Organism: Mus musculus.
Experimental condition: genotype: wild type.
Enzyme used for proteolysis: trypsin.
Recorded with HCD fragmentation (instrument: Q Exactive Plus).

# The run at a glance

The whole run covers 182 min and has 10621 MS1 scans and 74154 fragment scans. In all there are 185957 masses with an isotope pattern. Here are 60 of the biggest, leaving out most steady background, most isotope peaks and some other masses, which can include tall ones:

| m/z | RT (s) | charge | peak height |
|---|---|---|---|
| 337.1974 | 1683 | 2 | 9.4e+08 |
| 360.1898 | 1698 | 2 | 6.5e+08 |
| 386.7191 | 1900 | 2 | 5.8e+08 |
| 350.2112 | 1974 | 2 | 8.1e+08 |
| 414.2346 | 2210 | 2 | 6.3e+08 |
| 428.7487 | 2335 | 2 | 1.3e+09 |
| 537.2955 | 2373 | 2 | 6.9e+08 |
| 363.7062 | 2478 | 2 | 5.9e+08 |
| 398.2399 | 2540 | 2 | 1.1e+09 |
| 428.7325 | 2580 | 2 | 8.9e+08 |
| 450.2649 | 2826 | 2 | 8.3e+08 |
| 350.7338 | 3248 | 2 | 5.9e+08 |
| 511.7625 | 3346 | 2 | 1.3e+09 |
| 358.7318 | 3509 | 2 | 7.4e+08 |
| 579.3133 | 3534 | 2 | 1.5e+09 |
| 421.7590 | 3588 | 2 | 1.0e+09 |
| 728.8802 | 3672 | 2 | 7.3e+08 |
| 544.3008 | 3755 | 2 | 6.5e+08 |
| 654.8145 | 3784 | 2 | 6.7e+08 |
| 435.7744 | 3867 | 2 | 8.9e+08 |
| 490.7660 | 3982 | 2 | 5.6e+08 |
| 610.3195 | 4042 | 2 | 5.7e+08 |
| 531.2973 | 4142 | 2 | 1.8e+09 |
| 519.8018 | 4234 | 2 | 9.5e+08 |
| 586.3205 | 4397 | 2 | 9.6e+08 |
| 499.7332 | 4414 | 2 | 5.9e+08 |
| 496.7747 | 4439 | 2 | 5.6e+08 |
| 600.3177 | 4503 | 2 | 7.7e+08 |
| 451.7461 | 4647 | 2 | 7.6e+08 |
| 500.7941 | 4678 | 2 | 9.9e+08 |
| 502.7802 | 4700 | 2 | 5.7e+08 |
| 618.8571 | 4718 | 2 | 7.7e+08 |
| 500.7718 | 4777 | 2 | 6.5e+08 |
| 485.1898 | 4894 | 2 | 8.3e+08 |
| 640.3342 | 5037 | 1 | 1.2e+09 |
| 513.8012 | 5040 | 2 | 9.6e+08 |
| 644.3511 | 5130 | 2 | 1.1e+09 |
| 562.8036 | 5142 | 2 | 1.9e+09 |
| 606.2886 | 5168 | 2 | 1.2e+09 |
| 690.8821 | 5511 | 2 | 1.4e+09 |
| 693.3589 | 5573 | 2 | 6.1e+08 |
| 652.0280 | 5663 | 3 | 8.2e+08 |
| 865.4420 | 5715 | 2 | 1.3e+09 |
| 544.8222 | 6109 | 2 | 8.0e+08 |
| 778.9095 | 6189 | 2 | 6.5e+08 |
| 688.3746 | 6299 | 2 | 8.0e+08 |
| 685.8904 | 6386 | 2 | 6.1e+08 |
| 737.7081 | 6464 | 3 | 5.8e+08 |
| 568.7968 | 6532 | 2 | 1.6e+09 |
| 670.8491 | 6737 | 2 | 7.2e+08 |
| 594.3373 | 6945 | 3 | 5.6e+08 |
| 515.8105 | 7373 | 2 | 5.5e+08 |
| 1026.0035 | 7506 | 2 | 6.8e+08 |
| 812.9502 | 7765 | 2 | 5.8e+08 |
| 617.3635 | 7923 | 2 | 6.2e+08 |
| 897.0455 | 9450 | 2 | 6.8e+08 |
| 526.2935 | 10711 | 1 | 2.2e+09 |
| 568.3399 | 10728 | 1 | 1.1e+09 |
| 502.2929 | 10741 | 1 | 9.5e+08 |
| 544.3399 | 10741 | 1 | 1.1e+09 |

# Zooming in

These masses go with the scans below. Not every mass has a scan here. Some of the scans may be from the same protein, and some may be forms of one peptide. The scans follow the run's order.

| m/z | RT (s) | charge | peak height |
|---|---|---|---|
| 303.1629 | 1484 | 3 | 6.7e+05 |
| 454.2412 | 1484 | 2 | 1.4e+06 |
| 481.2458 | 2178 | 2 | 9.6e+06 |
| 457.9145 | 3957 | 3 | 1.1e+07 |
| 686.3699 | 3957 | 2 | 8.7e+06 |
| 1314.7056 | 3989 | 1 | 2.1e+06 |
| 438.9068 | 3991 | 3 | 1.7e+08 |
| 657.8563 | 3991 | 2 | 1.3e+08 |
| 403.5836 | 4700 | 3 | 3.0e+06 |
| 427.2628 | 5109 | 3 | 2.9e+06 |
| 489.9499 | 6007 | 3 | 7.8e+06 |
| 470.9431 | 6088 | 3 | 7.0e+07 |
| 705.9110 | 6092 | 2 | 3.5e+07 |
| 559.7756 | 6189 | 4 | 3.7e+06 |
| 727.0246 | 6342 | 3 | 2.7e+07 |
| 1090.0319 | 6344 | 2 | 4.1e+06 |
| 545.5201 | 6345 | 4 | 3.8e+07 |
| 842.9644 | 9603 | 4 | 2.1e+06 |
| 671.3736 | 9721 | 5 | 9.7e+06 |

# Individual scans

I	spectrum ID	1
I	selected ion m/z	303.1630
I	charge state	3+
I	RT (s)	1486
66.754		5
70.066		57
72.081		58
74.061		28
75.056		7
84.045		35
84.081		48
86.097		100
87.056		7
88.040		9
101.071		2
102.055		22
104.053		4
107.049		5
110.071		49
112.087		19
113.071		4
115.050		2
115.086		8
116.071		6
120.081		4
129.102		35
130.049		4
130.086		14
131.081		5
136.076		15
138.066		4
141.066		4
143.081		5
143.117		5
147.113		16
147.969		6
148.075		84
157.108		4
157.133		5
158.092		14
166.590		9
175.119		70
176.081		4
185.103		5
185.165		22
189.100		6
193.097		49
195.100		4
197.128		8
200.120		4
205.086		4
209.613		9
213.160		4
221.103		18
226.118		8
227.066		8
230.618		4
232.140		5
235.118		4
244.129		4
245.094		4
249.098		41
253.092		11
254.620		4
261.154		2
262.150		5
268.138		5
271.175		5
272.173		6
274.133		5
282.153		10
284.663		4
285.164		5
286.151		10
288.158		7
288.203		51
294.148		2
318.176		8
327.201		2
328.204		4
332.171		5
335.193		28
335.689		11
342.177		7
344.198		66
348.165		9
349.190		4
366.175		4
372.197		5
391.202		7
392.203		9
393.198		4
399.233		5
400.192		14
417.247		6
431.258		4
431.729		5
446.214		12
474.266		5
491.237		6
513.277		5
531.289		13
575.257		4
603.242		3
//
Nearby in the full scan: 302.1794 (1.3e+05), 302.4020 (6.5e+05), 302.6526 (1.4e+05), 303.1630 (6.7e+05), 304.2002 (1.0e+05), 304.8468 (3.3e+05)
Ranking:
1. [+57.0215]-YRGGEIR	90%
Ion assignments:
84.045 → imm(E-H2O)
86.097 → imm(L/I)
102.055 → imm(E)
112.087 → imm(R-NH3)
136.076 → imm(Y)
157.108 → y1-H2O
158.092 → y1-NH3
175.119 → y1
189.100 → b2²⁺
193.097 → a1
200.120 → y3-H2O²⁺
271.175 → y2-NH3
288.203 → y2
335.193 → y6-H2O²⁺
335.689 → y6-NH3²⁺
344.198 → y6²⁺
399.233 → y3-H2O
400.192 → RGGE internal
417.247 → y3
474.266 → y4
491.237 → b4
513.277 → y5-H2O
531.289 → y5

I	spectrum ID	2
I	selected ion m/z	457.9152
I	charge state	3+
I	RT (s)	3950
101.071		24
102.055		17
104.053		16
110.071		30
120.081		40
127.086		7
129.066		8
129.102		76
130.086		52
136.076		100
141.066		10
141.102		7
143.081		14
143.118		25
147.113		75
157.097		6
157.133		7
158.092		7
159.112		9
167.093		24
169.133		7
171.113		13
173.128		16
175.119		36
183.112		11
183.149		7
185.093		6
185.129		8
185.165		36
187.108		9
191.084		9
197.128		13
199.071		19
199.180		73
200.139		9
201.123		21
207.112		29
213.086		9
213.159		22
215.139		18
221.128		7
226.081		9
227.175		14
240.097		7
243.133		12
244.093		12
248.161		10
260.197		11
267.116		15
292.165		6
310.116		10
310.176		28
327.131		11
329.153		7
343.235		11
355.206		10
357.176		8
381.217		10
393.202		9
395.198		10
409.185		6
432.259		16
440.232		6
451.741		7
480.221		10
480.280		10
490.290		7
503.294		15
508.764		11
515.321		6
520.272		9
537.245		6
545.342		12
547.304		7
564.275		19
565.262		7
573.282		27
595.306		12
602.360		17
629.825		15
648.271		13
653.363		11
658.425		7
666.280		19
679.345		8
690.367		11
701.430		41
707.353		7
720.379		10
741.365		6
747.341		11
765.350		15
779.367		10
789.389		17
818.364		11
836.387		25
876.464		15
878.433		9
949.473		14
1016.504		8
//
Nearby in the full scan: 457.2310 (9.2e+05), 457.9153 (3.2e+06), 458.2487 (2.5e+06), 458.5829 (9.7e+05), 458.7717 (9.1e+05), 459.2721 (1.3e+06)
Ranking:
1. IIENLH[+57.0215]DVAYK	90%
Ion assignments:
102.055 → imm(E)
110.071 → imm(H)
129.102 → y1-H2O
130.086 → y1-NH3
136.076 → imm(Y)
147.113 → y1
199.180 → a2
227.175 → b2
292.165 → y2-H2O
310.176 → y2
357.176 → IEN internal
395.198 → y6²⁺
409.185 → H[+57.0215]DV internal
451.741 → y7²⁺
480.221 → H[+57.0215]DVA internal
480.280 → y4
508.764 → y8²⁺
537.245 → NLH[+57.0215]D internal
564.275 → y9-H2O²⁺
573.282 → y9²⁺
595.306 → y5
629.825 → y10²⁺
789.389 → y6

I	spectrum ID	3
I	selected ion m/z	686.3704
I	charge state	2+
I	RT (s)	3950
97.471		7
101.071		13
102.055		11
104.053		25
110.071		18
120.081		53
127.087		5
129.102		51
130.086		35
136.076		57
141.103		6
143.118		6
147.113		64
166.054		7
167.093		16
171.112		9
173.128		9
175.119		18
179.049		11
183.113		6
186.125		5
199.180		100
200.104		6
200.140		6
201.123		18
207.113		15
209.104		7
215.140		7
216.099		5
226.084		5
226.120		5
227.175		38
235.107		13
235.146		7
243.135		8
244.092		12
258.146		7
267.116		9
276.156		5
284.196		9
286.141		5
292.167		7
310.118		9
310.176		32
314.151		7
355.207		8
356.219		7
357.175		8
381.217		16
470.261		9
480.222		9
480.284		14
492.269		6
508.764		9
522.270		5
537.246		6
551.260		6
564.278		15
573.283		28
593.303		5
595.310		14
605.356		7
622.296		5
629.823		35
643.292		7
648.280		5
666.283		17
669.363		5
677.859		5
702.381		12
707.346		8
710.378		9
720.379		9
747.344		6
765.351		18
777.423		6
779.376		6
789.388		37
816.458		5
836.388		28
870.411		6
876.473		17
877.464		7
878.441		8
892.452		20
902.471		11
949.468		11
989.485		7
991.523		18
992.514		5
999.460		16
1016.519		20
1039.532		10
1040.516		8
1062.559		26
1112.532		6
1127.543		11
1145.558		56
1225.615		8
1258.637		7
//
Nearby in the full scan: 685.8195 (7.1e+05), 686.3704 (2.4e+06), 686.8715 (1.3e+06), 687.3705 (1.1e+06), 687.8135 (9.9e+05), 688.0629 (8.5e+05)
Same neutral mass as scan 2, in a different charge state and at about the same time. The peaks in common include scan 2's y1, y2, y4, y5, y6, y8²⁺, y9²⁺ and y10²⁺.
Ranking:
1. IIENLH[+57.0215]DVAYK	90%
Ion assignments:
102.055 → imm(E)
110.071 → imm(H)
129.102 → y1-H2O
130.086 → y1-NH3
136.076 → imm(Y)
143.118 → VA-CO internal
147.113 → y1
171.112 → VA internal
199.180 → a2
207.113 → AY-CO internal
215.140 → IE-CO internal
216.099 → EN-CO internal
226.084 → EN-H2O internal
227.175 → b2
235.107 → AY internal
243.135 → IE internal
244.092 → EN internal
286.141 → DVA internal
292.167 → y2-H2O
310.176 → y2
356.219 → b3
357.175 → IEN internal
381.217 → y3
470.261 → b4
480.222 → H[+57.0215]DVA internal
480.284 → y4
508.764 → y8²⁺
522.270 → LH[+57.0215]DV internal
551.260 → ENLH[+57.0215] internal
564.278 → y9-H2O²⁺
573.283 → y9²⁺
595.310 → y5
629.823 → y10²⁺
677.859 → precursor-NH3²⁺
777.423 → b6
789.388 → y6
892.452 → b7
902.471 → y7
991.523 → b8
1016.519 → y8
1062.559 → b9
1127.543 → y9-H2O
1145.558 → y9
1225.615 → b10
1258.637 → y10

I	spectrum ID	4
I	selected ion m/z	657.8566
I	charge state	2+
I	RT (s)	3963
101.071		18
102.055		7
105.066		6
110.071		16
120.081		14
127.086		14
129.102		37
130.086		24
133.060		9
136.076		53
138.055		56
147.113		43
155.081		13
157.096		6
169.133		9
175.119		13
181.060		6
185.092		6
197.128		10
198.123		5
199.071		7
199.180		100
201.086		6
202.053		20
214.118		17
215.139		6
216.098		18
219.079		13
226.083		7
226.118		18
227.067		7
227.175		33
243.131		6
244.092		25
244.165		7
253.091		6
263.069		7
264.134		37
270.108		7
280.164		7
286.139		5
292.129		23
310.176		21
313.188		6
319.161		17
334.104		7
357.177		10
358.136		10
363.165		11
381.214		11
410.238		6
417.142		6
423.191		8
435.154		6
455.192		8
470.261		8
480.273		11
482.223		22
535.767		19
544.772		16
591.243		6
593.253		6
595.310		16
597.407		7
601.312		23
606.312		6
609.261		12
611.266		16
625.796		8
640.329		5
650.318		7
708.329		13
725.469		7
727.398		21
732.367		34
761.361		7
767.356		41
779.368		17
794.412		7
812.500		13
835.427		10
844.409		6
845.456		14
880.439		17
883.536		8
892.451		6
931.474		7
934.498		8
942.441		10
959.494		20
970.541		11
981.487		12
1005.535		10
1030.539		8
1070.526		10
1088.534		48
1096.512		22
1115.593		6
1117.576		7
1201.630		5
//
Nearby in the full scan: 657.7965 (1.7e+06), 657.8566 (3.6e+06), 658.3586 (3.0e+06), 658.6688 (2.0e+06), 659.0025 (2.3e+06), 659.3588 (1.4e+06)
Relative to scan 2, the neutral mass is about 57.03 Da lighter. Recurring here: that scan's b2, y1, y2 and y5. Moved by the same mass, divided by the ion's charge: that scan's y6 to 732.367, y9²⁺ to 544.772, y10²⁺ to 601.312.
Ranking:
1. IIENLHDVAYK	99%
Ion assignments:
102.055 → imm(E)
110.071 → imm(H)
129.102 → y1-H2O
130.086 → y1-NH3
136.076 → imm(Y)
147.113 → y1
199.180 → a2
227.175 → b2
286.139 → DVA internal
310.176 → y2
357.177 → IEN internal
381.214 → y3
470.261 → b4
535.767 → y9-H2O²⁺
544.772 → y9²⁺
595.310 → y5
601.312 → y10²⁺
732.367 → y6
835.427 → b7
845.456 → y7
934.498 → b8
959.494 → y8
1005.535 → b9
1070.526 → y9-H2O
1088.534 → y9
1201.630 → y10
Probable second peptide in the scan: AM[+15.9949]DTLGVEYGDK/2 at m/z 657.80, with b2 219.079, y3 319.161, b3 334.104, b4 435.154, y4 482.223, y5 611.266, y7 767.356, y8 880.439, y9 981.487, y10 1096.512

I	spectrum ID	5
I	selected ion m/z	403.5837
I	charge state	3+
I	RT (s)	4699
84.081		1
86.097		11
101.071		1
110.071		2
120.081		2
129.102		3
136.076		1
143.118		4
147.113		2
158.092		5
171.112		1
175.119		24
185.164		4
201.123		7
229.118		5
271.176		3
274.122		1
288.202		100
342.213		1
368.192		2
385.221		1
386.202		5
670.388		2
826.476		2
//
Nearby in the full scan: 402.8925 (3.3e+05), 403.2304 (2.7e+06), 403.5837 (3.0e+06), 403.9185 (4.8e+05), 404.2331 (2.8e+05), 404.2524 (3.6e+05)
Ranking:
1. LVGLGVSHSVLK	75%
Ion assignments:
84.081 → imm(K-NH3)
86.097 → imm(L/I)
110.071 → imm(H)
129.102 → y1-H2O
147.113 → y1
185.164 → a2
670.388 → y6
826.476 → y8

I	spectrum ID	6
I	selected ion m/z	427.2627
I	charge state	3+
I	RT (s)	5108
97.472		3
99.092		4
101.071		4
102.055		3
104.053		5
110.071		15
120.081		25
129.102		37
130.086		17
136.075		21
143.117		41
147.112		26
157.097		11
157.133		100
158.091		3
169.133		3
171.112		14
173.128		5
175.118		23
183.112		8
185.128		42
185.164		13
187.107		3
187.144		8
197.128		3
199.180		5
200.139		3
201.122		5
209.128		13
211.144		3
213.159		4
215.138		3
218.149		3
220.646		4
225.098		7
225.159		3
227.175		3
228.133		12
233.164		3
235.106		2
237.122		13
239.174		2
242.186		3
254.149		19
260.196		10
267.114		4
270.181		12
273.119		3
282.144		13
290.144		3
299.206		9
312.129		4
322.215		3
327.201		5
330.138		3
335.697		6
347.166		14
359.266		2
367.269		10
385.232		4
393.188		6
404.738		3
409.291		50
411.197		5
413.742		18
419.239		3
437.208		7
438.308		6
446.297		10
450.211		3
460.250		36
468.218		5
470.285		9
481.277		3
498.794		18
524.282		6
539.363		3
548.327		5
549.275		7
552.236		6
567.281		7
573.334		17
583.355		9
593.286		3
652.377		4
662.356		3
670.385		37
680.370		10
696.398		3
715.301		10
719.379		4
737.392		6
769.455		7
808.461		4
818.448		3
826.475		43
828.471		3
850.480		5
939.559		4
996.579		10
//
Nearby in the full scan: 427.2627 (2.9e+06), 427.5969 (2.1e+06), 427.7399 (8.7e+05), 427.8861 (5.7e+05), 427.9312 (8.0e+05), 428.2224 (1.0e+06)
Ranking:
1. ALVGLGVSHSVLK	99%
Ion assignments:
110.071 → imm(H)
129.102 → y1-H2O
130.086 → y1-NH3
147.112 → y1
157.133 → a2
185.128 → b2
215.138 → y4-NH3²⁺
228.133 → GLG internal
242.186 → y2-H2O
260.196 → y2
270.181 → LVG internal
312.129 → SHS internal
327.201 → VGLG internal
335.697 → y6²⁺
359.266 → y3
385.232 → y7²⁺
404.738 → y8-H2O²⁺
411.197 → VSHS internal
413.742 → y8²⁺
446.297 → y4
470.285 → y9²⁺
498.794 → y10²⁺
548.327 → y11²⁺
583.355 → y5
652.377 → y6-H2O
670.385 → y6
769.455 → y7
808.461 → y8-H2O
826.475 → y8
939.559 → y9
996.579 → y10

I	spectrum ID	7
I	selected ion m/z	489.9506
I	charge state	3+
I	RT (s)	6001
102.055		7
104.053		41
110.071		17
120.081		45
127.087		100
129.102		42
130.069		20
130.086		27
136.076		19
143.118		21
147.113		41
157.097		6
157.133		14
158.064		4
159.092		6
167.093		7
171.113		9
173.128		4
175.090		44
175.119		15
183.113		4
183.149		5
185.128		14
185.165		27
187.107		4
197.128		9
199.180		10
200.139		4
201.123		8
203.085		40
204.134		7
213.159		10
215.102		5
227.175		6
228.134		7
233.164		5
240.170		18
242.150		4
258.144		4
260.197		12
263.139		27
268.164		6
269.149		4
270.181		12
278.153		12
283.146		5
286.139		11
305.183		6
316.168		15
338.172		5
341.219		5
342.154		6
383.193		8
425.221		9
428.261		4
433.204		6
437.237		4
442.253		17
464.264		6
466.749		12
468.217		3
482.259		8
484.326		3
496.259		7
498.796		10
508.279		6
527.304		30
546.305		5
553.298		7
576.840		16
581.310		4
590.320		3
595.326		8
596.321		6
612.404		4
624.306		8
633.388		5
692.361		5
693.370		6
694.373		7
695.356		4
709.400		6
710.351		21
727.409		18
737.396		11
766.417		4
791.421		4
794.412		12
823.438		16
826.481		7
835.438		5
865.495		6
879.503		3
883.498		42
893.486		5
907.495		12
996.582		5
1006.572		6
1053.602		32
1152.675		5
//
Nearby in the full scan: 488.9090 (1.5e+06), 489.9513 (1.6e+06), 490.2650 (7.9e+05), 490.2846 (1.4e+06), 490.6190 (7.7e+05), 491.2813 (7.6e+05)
Ranking:
1. MALVGLGVSH[+57.0215]SVLK	70%
Ion assignments:
104.053 → imm(M)
110.071 → imm(H)
129.102 → y1-H2O
130.086 → y1-NH3
147.113 → y1
175.090 → a2
203.085 → b2
228.134 → GLG internal
260.197 → y2
270.181 → LVG internal
316.168 → b3
341.219 → ALVG internal
442.253 → y8²⁺
468.217 → VSH[+57.0215]S internal
498.796 → y9²⁺
527.304 → y10²⁺
576.840 → y11²⁺
633.388 → y12²⁺
709.400 → y6-H2O
727.409 → y6
826.481 → y7
865.495 → y8-H2O
883.498 → y8
996.582 → y9
1053.602 → y10
1152.675 → y11

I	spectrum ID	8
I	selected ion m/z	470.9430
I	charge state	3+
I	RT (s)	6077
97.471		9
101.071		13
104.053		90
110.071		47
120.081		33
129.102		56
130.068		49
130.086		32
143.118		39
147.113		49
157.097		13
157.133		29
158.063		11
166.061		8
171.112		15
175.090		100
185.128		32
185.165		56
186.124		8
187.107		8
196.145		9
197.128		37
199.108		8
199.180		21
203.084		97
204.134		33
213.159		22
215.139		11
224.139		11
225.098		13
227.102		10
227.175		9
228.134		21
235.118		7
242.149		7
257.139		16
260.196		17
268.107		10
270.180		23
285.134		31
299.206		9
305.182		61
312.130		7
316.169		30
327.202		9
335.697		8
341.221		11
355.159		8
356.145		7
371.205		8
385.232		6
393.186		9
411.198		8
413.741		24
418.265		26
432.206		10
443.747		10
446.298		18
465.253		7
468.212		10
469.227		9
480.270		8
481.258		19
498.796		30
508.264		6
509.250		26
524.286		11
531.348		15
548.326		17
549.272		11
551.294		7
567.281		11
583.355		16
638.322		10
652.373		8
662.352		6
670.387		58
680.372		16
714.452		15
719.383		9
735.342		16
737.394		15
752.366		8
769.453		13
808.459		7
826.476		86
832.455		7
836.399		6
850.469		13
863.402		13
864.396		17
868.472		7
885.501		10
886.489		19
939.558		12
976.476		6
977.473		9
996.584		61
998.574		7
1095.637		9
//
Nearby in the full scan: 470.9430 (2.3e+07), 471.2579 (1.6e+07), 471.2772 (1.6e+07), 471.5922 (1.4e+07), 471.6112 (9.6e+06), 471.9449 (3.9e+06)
Relative to scan 6, the neutral mass is about 131.04 Da heavier. Recurring here: scan 6's y7, y7²⁺, y8, y8²⁺, y9, y10, y10²⁺ and y11²⁺. Moved by the same mass: scan 6's b2 to 316.169 (b3 here).
Ranking:
1. MALVGLGVSHSVLK	99%
Ion assignments:
104.053 → imm(M)
110.071 → imm(H)
129.102 → y1-H2O
130.086 → y1-NH3
143.118 → GL-CO internal
147.113 → y1
157.097 → VG internal
157.133 → AL-CO internal
171.112 → GL internal
175.090 → a2
185.128 → AL internal
185.165 → LV-CO internal
187.107 → VS internal
203.084 → b2
213.159 → LV internal
215.139 → y4-NH3²⁺
225.098 → SH internal
228.134 → GLG internal
260.196 → y2
270.180 → LVG internal
312.130 → SHS internal
316.169 → b3
327.202 → VGLG internal
335.697 → y6²⁺
385.232 → y7²⁺
411.198 → VSHS internal
413.741 → y8²⁺
446.298 → y4
498.796 → y10²⁺
548.326 → y11²⁺
583.355 → y5
652.373 → y6-H2O
670.387 → y6
769.453 → y7
808.459 → y8-H2O
826.476 → y8
939.558 → y9
996.584 → y10

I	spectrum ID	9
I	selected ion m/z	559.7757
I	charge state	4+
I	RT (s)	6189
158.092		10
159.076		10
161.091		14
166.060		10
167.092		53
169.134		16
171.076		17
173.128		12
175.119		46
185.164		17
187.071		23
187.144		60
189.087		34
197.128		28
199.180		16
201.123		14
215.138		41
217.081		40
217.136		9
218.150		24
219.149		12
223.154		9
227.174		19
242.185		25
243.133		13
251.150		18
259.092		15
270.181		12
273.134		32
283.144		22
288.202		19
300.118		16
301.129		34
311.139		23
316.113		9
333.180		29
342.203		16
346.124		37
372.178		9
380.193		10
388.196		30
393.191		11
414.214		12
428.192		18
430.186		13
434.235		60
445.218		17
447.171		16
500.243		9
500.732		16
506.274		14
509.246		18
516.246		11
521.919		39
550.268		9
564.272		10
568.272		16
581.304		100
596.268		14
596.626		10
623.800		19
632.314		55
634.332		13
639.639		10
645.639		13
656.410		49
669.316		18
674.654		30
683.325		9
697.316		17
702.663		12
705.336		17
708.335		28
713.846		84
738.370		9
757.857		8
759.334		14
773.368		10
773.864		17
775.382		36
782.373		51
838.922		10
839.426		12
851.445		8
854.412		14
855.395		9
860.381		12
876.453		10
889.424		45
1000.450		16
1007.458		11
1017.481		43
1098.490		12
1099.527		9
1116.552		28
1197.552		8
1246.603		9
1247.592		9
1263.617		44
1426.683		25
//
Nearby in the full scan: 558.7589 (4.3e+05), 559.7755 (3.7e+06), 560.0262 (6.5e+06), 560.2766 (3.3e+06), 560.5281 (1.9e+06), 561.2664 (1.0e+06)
Ranking:
1. ITSEELHYFVQNH[+57.0215]FTSAR	90%
Ion assignments:
158.092 → y1-NH3
159.076 → SA internal
161.091 → TS-CO internal
171.076 → TS-H2O internal
175.119 → y1
187.144 → a2
189.087 → TS internal
197.128 → b2-H2O
215.138 → b2
217.081 → SE internal
223.154 → LH-CO internal
243.133 → EL internal
251.150 → LH internal
259.092 → EE internal
273.134 → HY-CO internal
283.144 → YF-CO internal
301.129 → HY internal
311.139 → YF internal
346.124 → SEE internal
372.178 → EEL internal
380.193 → ELH internal
388.196 → y6²⁺
414.214 → LHY internal
434.235 → y4
445.218 → y7²⁺
447.171 → TSEE internal
500.243 → y8-H2O²⁺
500.732 → y8-NH3²⁺
509.246 → y8²⁺
521.919 → y12³⁺
550.268 → y9-NH3²⁺
564.272 → y5-NH3
581.304 → y5
623.800 → y10-NH3²⁺
632.314 → y10²⁺
645.639 → y15³⁺
674.654 → y16³⁺
705.336 → y11-NH3²⁺
708.335 → y17³⁺
713.846 → y11²⁺
773.368 → y12-H2O²⁺
773.864 → y12-NH3²⁺
775.382 → y6
782.373 → y12²⁺
838.922 → y13²⁺
839.426 → y13²⁺ iso1
889.424 → y7
1000.450 → y8-NH3
1017.481 → y8
1099.527 → y9-NH3
1116.552 → y9
1246.603 → y10-NH3
1263.617 → y10
1426.683 → y11

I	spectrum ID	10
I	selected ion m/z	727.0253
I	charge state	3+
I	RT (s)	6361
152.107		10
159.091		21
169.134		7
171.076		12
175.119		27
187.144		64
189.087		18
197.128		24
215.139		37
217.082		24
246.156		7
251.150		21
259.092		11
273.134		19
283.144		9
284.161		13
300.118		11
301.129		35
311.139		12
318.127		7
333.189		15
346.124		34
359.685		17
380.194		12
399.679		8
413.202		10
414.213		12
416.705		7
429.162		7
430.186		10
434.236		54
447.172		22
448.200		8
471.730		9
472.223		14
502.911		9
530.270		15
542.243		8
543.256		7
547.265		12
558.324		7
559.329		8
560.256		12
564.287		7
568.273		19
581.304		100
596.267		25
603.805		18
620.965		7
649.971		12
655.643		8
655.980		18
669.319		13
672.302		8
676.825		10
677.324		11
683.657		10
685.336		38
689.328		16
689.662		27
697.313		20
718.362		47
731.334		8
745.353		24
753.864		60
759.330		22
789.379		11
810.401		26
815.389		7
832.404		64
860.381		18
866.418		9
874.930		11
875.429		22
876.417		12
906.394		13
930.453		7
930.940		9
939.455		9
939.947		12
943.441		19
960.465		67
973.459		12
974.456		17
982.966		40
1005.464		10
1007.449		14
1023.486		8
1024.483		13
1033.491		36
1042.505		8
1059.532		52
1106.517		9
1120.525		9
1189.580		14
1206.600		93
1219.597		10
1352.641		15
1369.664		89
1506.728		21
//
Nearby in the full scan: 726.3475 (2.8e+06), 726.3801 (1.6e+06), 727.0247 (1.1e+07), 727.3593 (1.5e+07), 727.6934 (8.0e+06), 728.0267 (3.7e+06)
Compared with scan 9, this peptide measures about 57.02 Da lighter. Shared peaks include scan 9's b2, y1, y4 and y5. Moved by the same mass, divided by the ion's charge: scan 9's y6 to 718.362, y6²⁺ to 359.685, y7 to 832.404, y7²⁺ to 416.705, y8 to 960.465.
Ranking:
1. ITSEELHYFVQNHFTSAR	99%
Ion assignments:
171.076 → TS-H2O internal
175.119 → y1
187.144 → a2
189.087 → TS internal
197.128 → b2-H2O
215.139 → b2
217.082 → SE internal
246.156 → y2
251.150 → LH internal
259.092 → EE internal
273.134 → HY-CO internal
283.144 → YF-CO internal
284.161 → b3-H2O
300.118 → TSE-H2O internal
301.129 → HY internal
311.139 → YF internal
318.127 → TSE internal
333.189 → y3
346.124 → SEE internal
359.685 → y6²⁺
380.194 → ELH internal
413.202 → b4-H2O
414.213 → LHY internal
416.705 → y7²⁺
434.236 → y4
447.172 → TSEE internal
448.200 → HYF internal
471.730 → y8-H2O²⁺
472.223 → y8-NH3²⁺
530.270 → y9²⁺
542.243 → b5-H2O
543.256 → ELHY internal
547.265 → HYFV internal
560.256 → b5
581.304 → y5
603.805 → y10²⁺
655.643 → y16³⁺
676.825 → y11-NH3²⁺
677.324 → y11-NH3²⁺ iso1
685.336 → y11²⁺
689.328 → y17³⁺
689.662 → y17³⁺ iso1
718.362 → y6
745.353 → y12-NH3²⁺
753.864 → y12²⁺
810.401 → b7
832.404 → y7
866.418 → y14-NH3²⁺
874.930 → y14²⁺
875.429 → y14²⁺ iso1
930.453 → y15-H2O²⁺
930.940 → y15-NH3²⁺
939.455 → y15²⁺
943.441 → y8-NH3
960.465 → y8
973.459 → b8
974.456 → y16-NH3²⁺
982.966 → y16²⁺
1024.483 → y17-H2O²⁺
1033.491 → y17²⁺
1042.505 → y9-NH3
1059.532 → y9
1120.525 → b9
1189.580 → y10-NH3
1206.600 → y10
1219.597 → b10
1352.641 → y11-NH3
1369.664 → y11
1506.728 → y12

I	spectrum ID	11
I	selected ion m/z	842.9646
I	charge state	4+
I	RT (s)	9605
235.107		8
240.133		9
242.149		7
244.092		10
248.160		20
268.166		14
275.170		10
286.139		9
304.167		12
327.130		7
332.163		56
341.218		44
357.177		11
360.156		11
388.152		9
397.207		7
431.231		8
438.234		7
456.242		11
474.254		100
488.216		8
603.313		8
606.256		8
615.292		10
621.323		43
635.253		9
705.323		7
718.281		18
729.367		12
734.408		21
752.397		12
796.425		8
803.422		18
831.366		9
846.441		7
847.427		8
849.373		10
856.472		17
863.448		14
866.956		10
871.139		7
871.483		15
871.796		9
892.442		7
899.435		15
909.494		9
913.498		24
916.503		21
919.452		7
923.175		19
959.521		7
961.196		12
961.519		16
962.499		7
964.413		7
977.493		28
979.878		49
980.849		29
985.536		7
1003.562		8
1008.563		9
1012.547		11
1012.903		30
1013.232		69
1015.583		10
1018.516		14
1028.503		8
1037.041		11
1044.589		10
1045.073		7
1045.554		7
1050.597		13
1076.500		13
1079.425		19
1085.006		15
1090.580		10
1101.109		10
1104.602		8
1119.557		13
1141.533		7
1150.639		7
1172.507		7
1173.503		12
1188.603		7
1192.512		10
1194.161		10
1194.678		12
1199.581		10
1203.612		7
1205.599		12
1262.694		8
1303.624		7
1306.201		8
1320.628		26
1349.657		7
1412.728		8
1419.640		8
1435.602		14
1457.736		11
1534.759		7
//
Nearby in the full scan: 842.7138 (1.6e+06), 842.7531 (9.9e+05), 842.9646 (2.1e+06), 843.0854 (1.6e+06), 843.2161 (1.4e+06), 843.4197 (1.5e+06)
Ranking:
1. M[+15.9949]ALVGLGVSHSVLKQVAEQFLNMRGGLGLAGAK selected as M+1	90%
Ion assignments:
242.149 → GLA internal
268.166 → b3-CH4SO
275.170 → y3
304.167 → a3
332.163 → b3
341.218 → ALVG internal
431.231 → b4
734.408 → y21³⁺
866.956 → y17²⁺
871.139 → y25³⁺
909.494 → b18-H2O²⁺
916.503 → y18²⁺
923.175 → y27³⁺
979.878 → y29³⁺
1012.903 → y30³⁺
1013.232 → y30³⁺ iso1
1044.589 → y20²⁺
1050.597 → y31³⁺
1101.109 → y21²⁺
1150.639 → y22²⁺
1194.161 → y23²⁺
1262.694 → y24²⁺
1306.201 → y25²⁺

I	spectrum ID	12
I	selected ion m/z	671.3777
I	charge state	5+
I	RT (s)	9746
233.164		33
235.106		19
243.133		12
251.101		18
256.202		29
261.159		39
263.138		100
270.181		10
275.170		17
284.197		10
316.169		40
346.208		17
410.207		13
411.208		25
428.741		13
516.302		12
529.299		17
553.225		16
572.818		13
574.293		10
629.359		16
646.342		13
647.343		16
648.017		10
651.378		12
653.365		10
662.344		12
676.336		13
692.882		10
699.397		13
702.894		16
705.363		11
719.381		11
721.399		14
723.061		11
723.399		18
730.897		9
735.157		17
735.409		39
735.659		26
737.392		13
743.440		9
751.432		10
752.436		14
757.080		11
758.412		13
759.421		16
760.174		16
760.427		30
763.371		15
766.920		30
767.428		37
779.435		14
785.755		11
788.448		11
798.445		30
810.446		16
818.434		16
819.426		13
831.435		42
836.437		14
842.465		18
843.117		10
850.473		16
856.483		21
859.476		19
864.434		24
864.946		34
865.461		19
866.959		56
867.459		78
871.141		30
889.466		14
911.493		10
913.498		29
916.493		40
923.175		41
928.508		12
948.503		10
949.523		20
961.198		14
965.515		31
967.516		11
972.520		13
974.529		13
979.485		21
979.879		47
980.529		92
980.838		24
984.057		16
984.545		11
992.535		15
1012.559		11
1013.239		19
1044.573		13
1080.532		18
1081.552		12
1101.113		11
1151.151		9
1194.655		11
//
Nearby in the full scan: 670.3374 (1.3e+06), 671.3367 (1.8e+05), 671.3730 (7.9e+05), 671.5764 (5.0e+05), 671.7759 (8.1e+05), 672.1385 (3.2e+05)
Ranking:
1. MALVGLGVSHSVLKQVAEQFLNMRGGLGLAGAK selected as M+1	99%
Ion assignments:
270.181 → LVG internal
275.170 → y3
284.197 → ALV internal
316.169 → b3
346.208 → y4
572.818 → y12²⁺
629.359 → y13²⁺
702.894 → y14²⁺
743.440 → y9
752.436 → b15-NH3²⁺
758.412 → y15-NH3²⁺
766.920 → y15²⁺
767.428 → y22³⁺
810.446 → b9-H2O
818.434 → b23³⁺
831.435 → y16²⁺
866.959 → y17²⁺
867.459 → y17²⁺ iso1
871.141 → y25³⁺
889.466 → b25³⁺
916.493 → y18²⁺
923.175 → y27³⁺
965.515 → b10
974.529 → b19²⁺
979.879 → y29³⁺
980.529 → y19²⁺
1044.573 → y20²⁺
1101.113 → y21²⁺

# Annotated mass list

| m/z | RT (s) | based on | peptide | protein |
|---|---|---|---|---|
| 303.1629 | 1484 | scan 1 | [+57.0215]-YRGGEIR | Uqcrc2 |
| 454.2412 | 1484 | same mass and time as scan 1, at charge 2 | [+57.0215]-YRGGEIR | Uqcrc2 |
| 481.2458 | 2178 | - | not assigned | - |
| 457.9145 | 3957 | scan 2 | IIENLH[+57.0215]DVAYK | Uqcrc2 |
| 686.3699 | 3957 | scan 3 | IIENLH[+57.0215]DVAYK | Uqcrc2 |
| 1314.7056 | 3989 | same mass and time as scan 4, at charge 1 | IIENLHDVAYK | Uqcrc2 |
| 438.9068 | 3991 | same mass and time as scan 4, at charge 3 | IIENLHDVAYK | Uqcrc2 |
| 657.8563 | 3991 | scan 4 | IIENLHDVAYK | Uqcrc2 |
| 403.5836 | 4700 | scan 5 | LVGLGVSHSVLK (uncertain) | Uqcrc2, if the peptide is right |
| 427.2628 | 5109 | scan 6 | ALVGLGVSHSVLK | Uqcrc2 |
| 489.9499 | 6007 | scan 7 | MALVGLGVSH[+57.0215]SVLK (uncertain) | Uqcrc2, if the peptide is right |
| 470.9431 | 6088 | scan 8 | MALVGLGVSHSVLK | Uqcrc2 |
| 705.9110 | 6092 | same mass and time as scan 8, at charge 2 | MALVGLGVSHSVLK | Uqcrc2 |
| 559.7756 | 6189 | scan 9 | ITSEELHYFVQNH[+57.0215]FTSAR | Uqcrc2 |
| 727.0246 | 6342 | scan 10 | ITSEELHYFVQNHFTSAR | Uqcrc2 |
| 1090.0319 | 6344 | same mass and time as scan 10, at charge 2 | ITSEELHYFVQNHFTSAR | Uqcrc2 |
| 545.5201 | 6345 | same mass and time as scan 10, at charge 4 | ITSEELHYFVQNHFTSAR | Uqcrc2 |
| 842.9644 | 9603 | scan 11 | M[+15.9949]ALVGLGVSHSVLKQVAEQFLNMRGGLGLAGAK selected as M+1 | Uqcrc2 |
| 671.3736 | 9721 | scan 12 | MALVGLGVSHSVLKQVAEQFLNMRGGLGLAGAK selected as M+1 | Uqcrc2 |

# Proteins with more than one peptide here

- Scans 1, 2, 3, 4, 6, 8, 9, 10, 11 and 12: 6 peptides of Cytochrome b-c1 complex subunit 2, mitochondrial (Uqcrc2, Q9DB77). These scans cover residues 173-183, 200-250 and 253-259 of its 453 residues. Scans 5 and 7 may belong here too.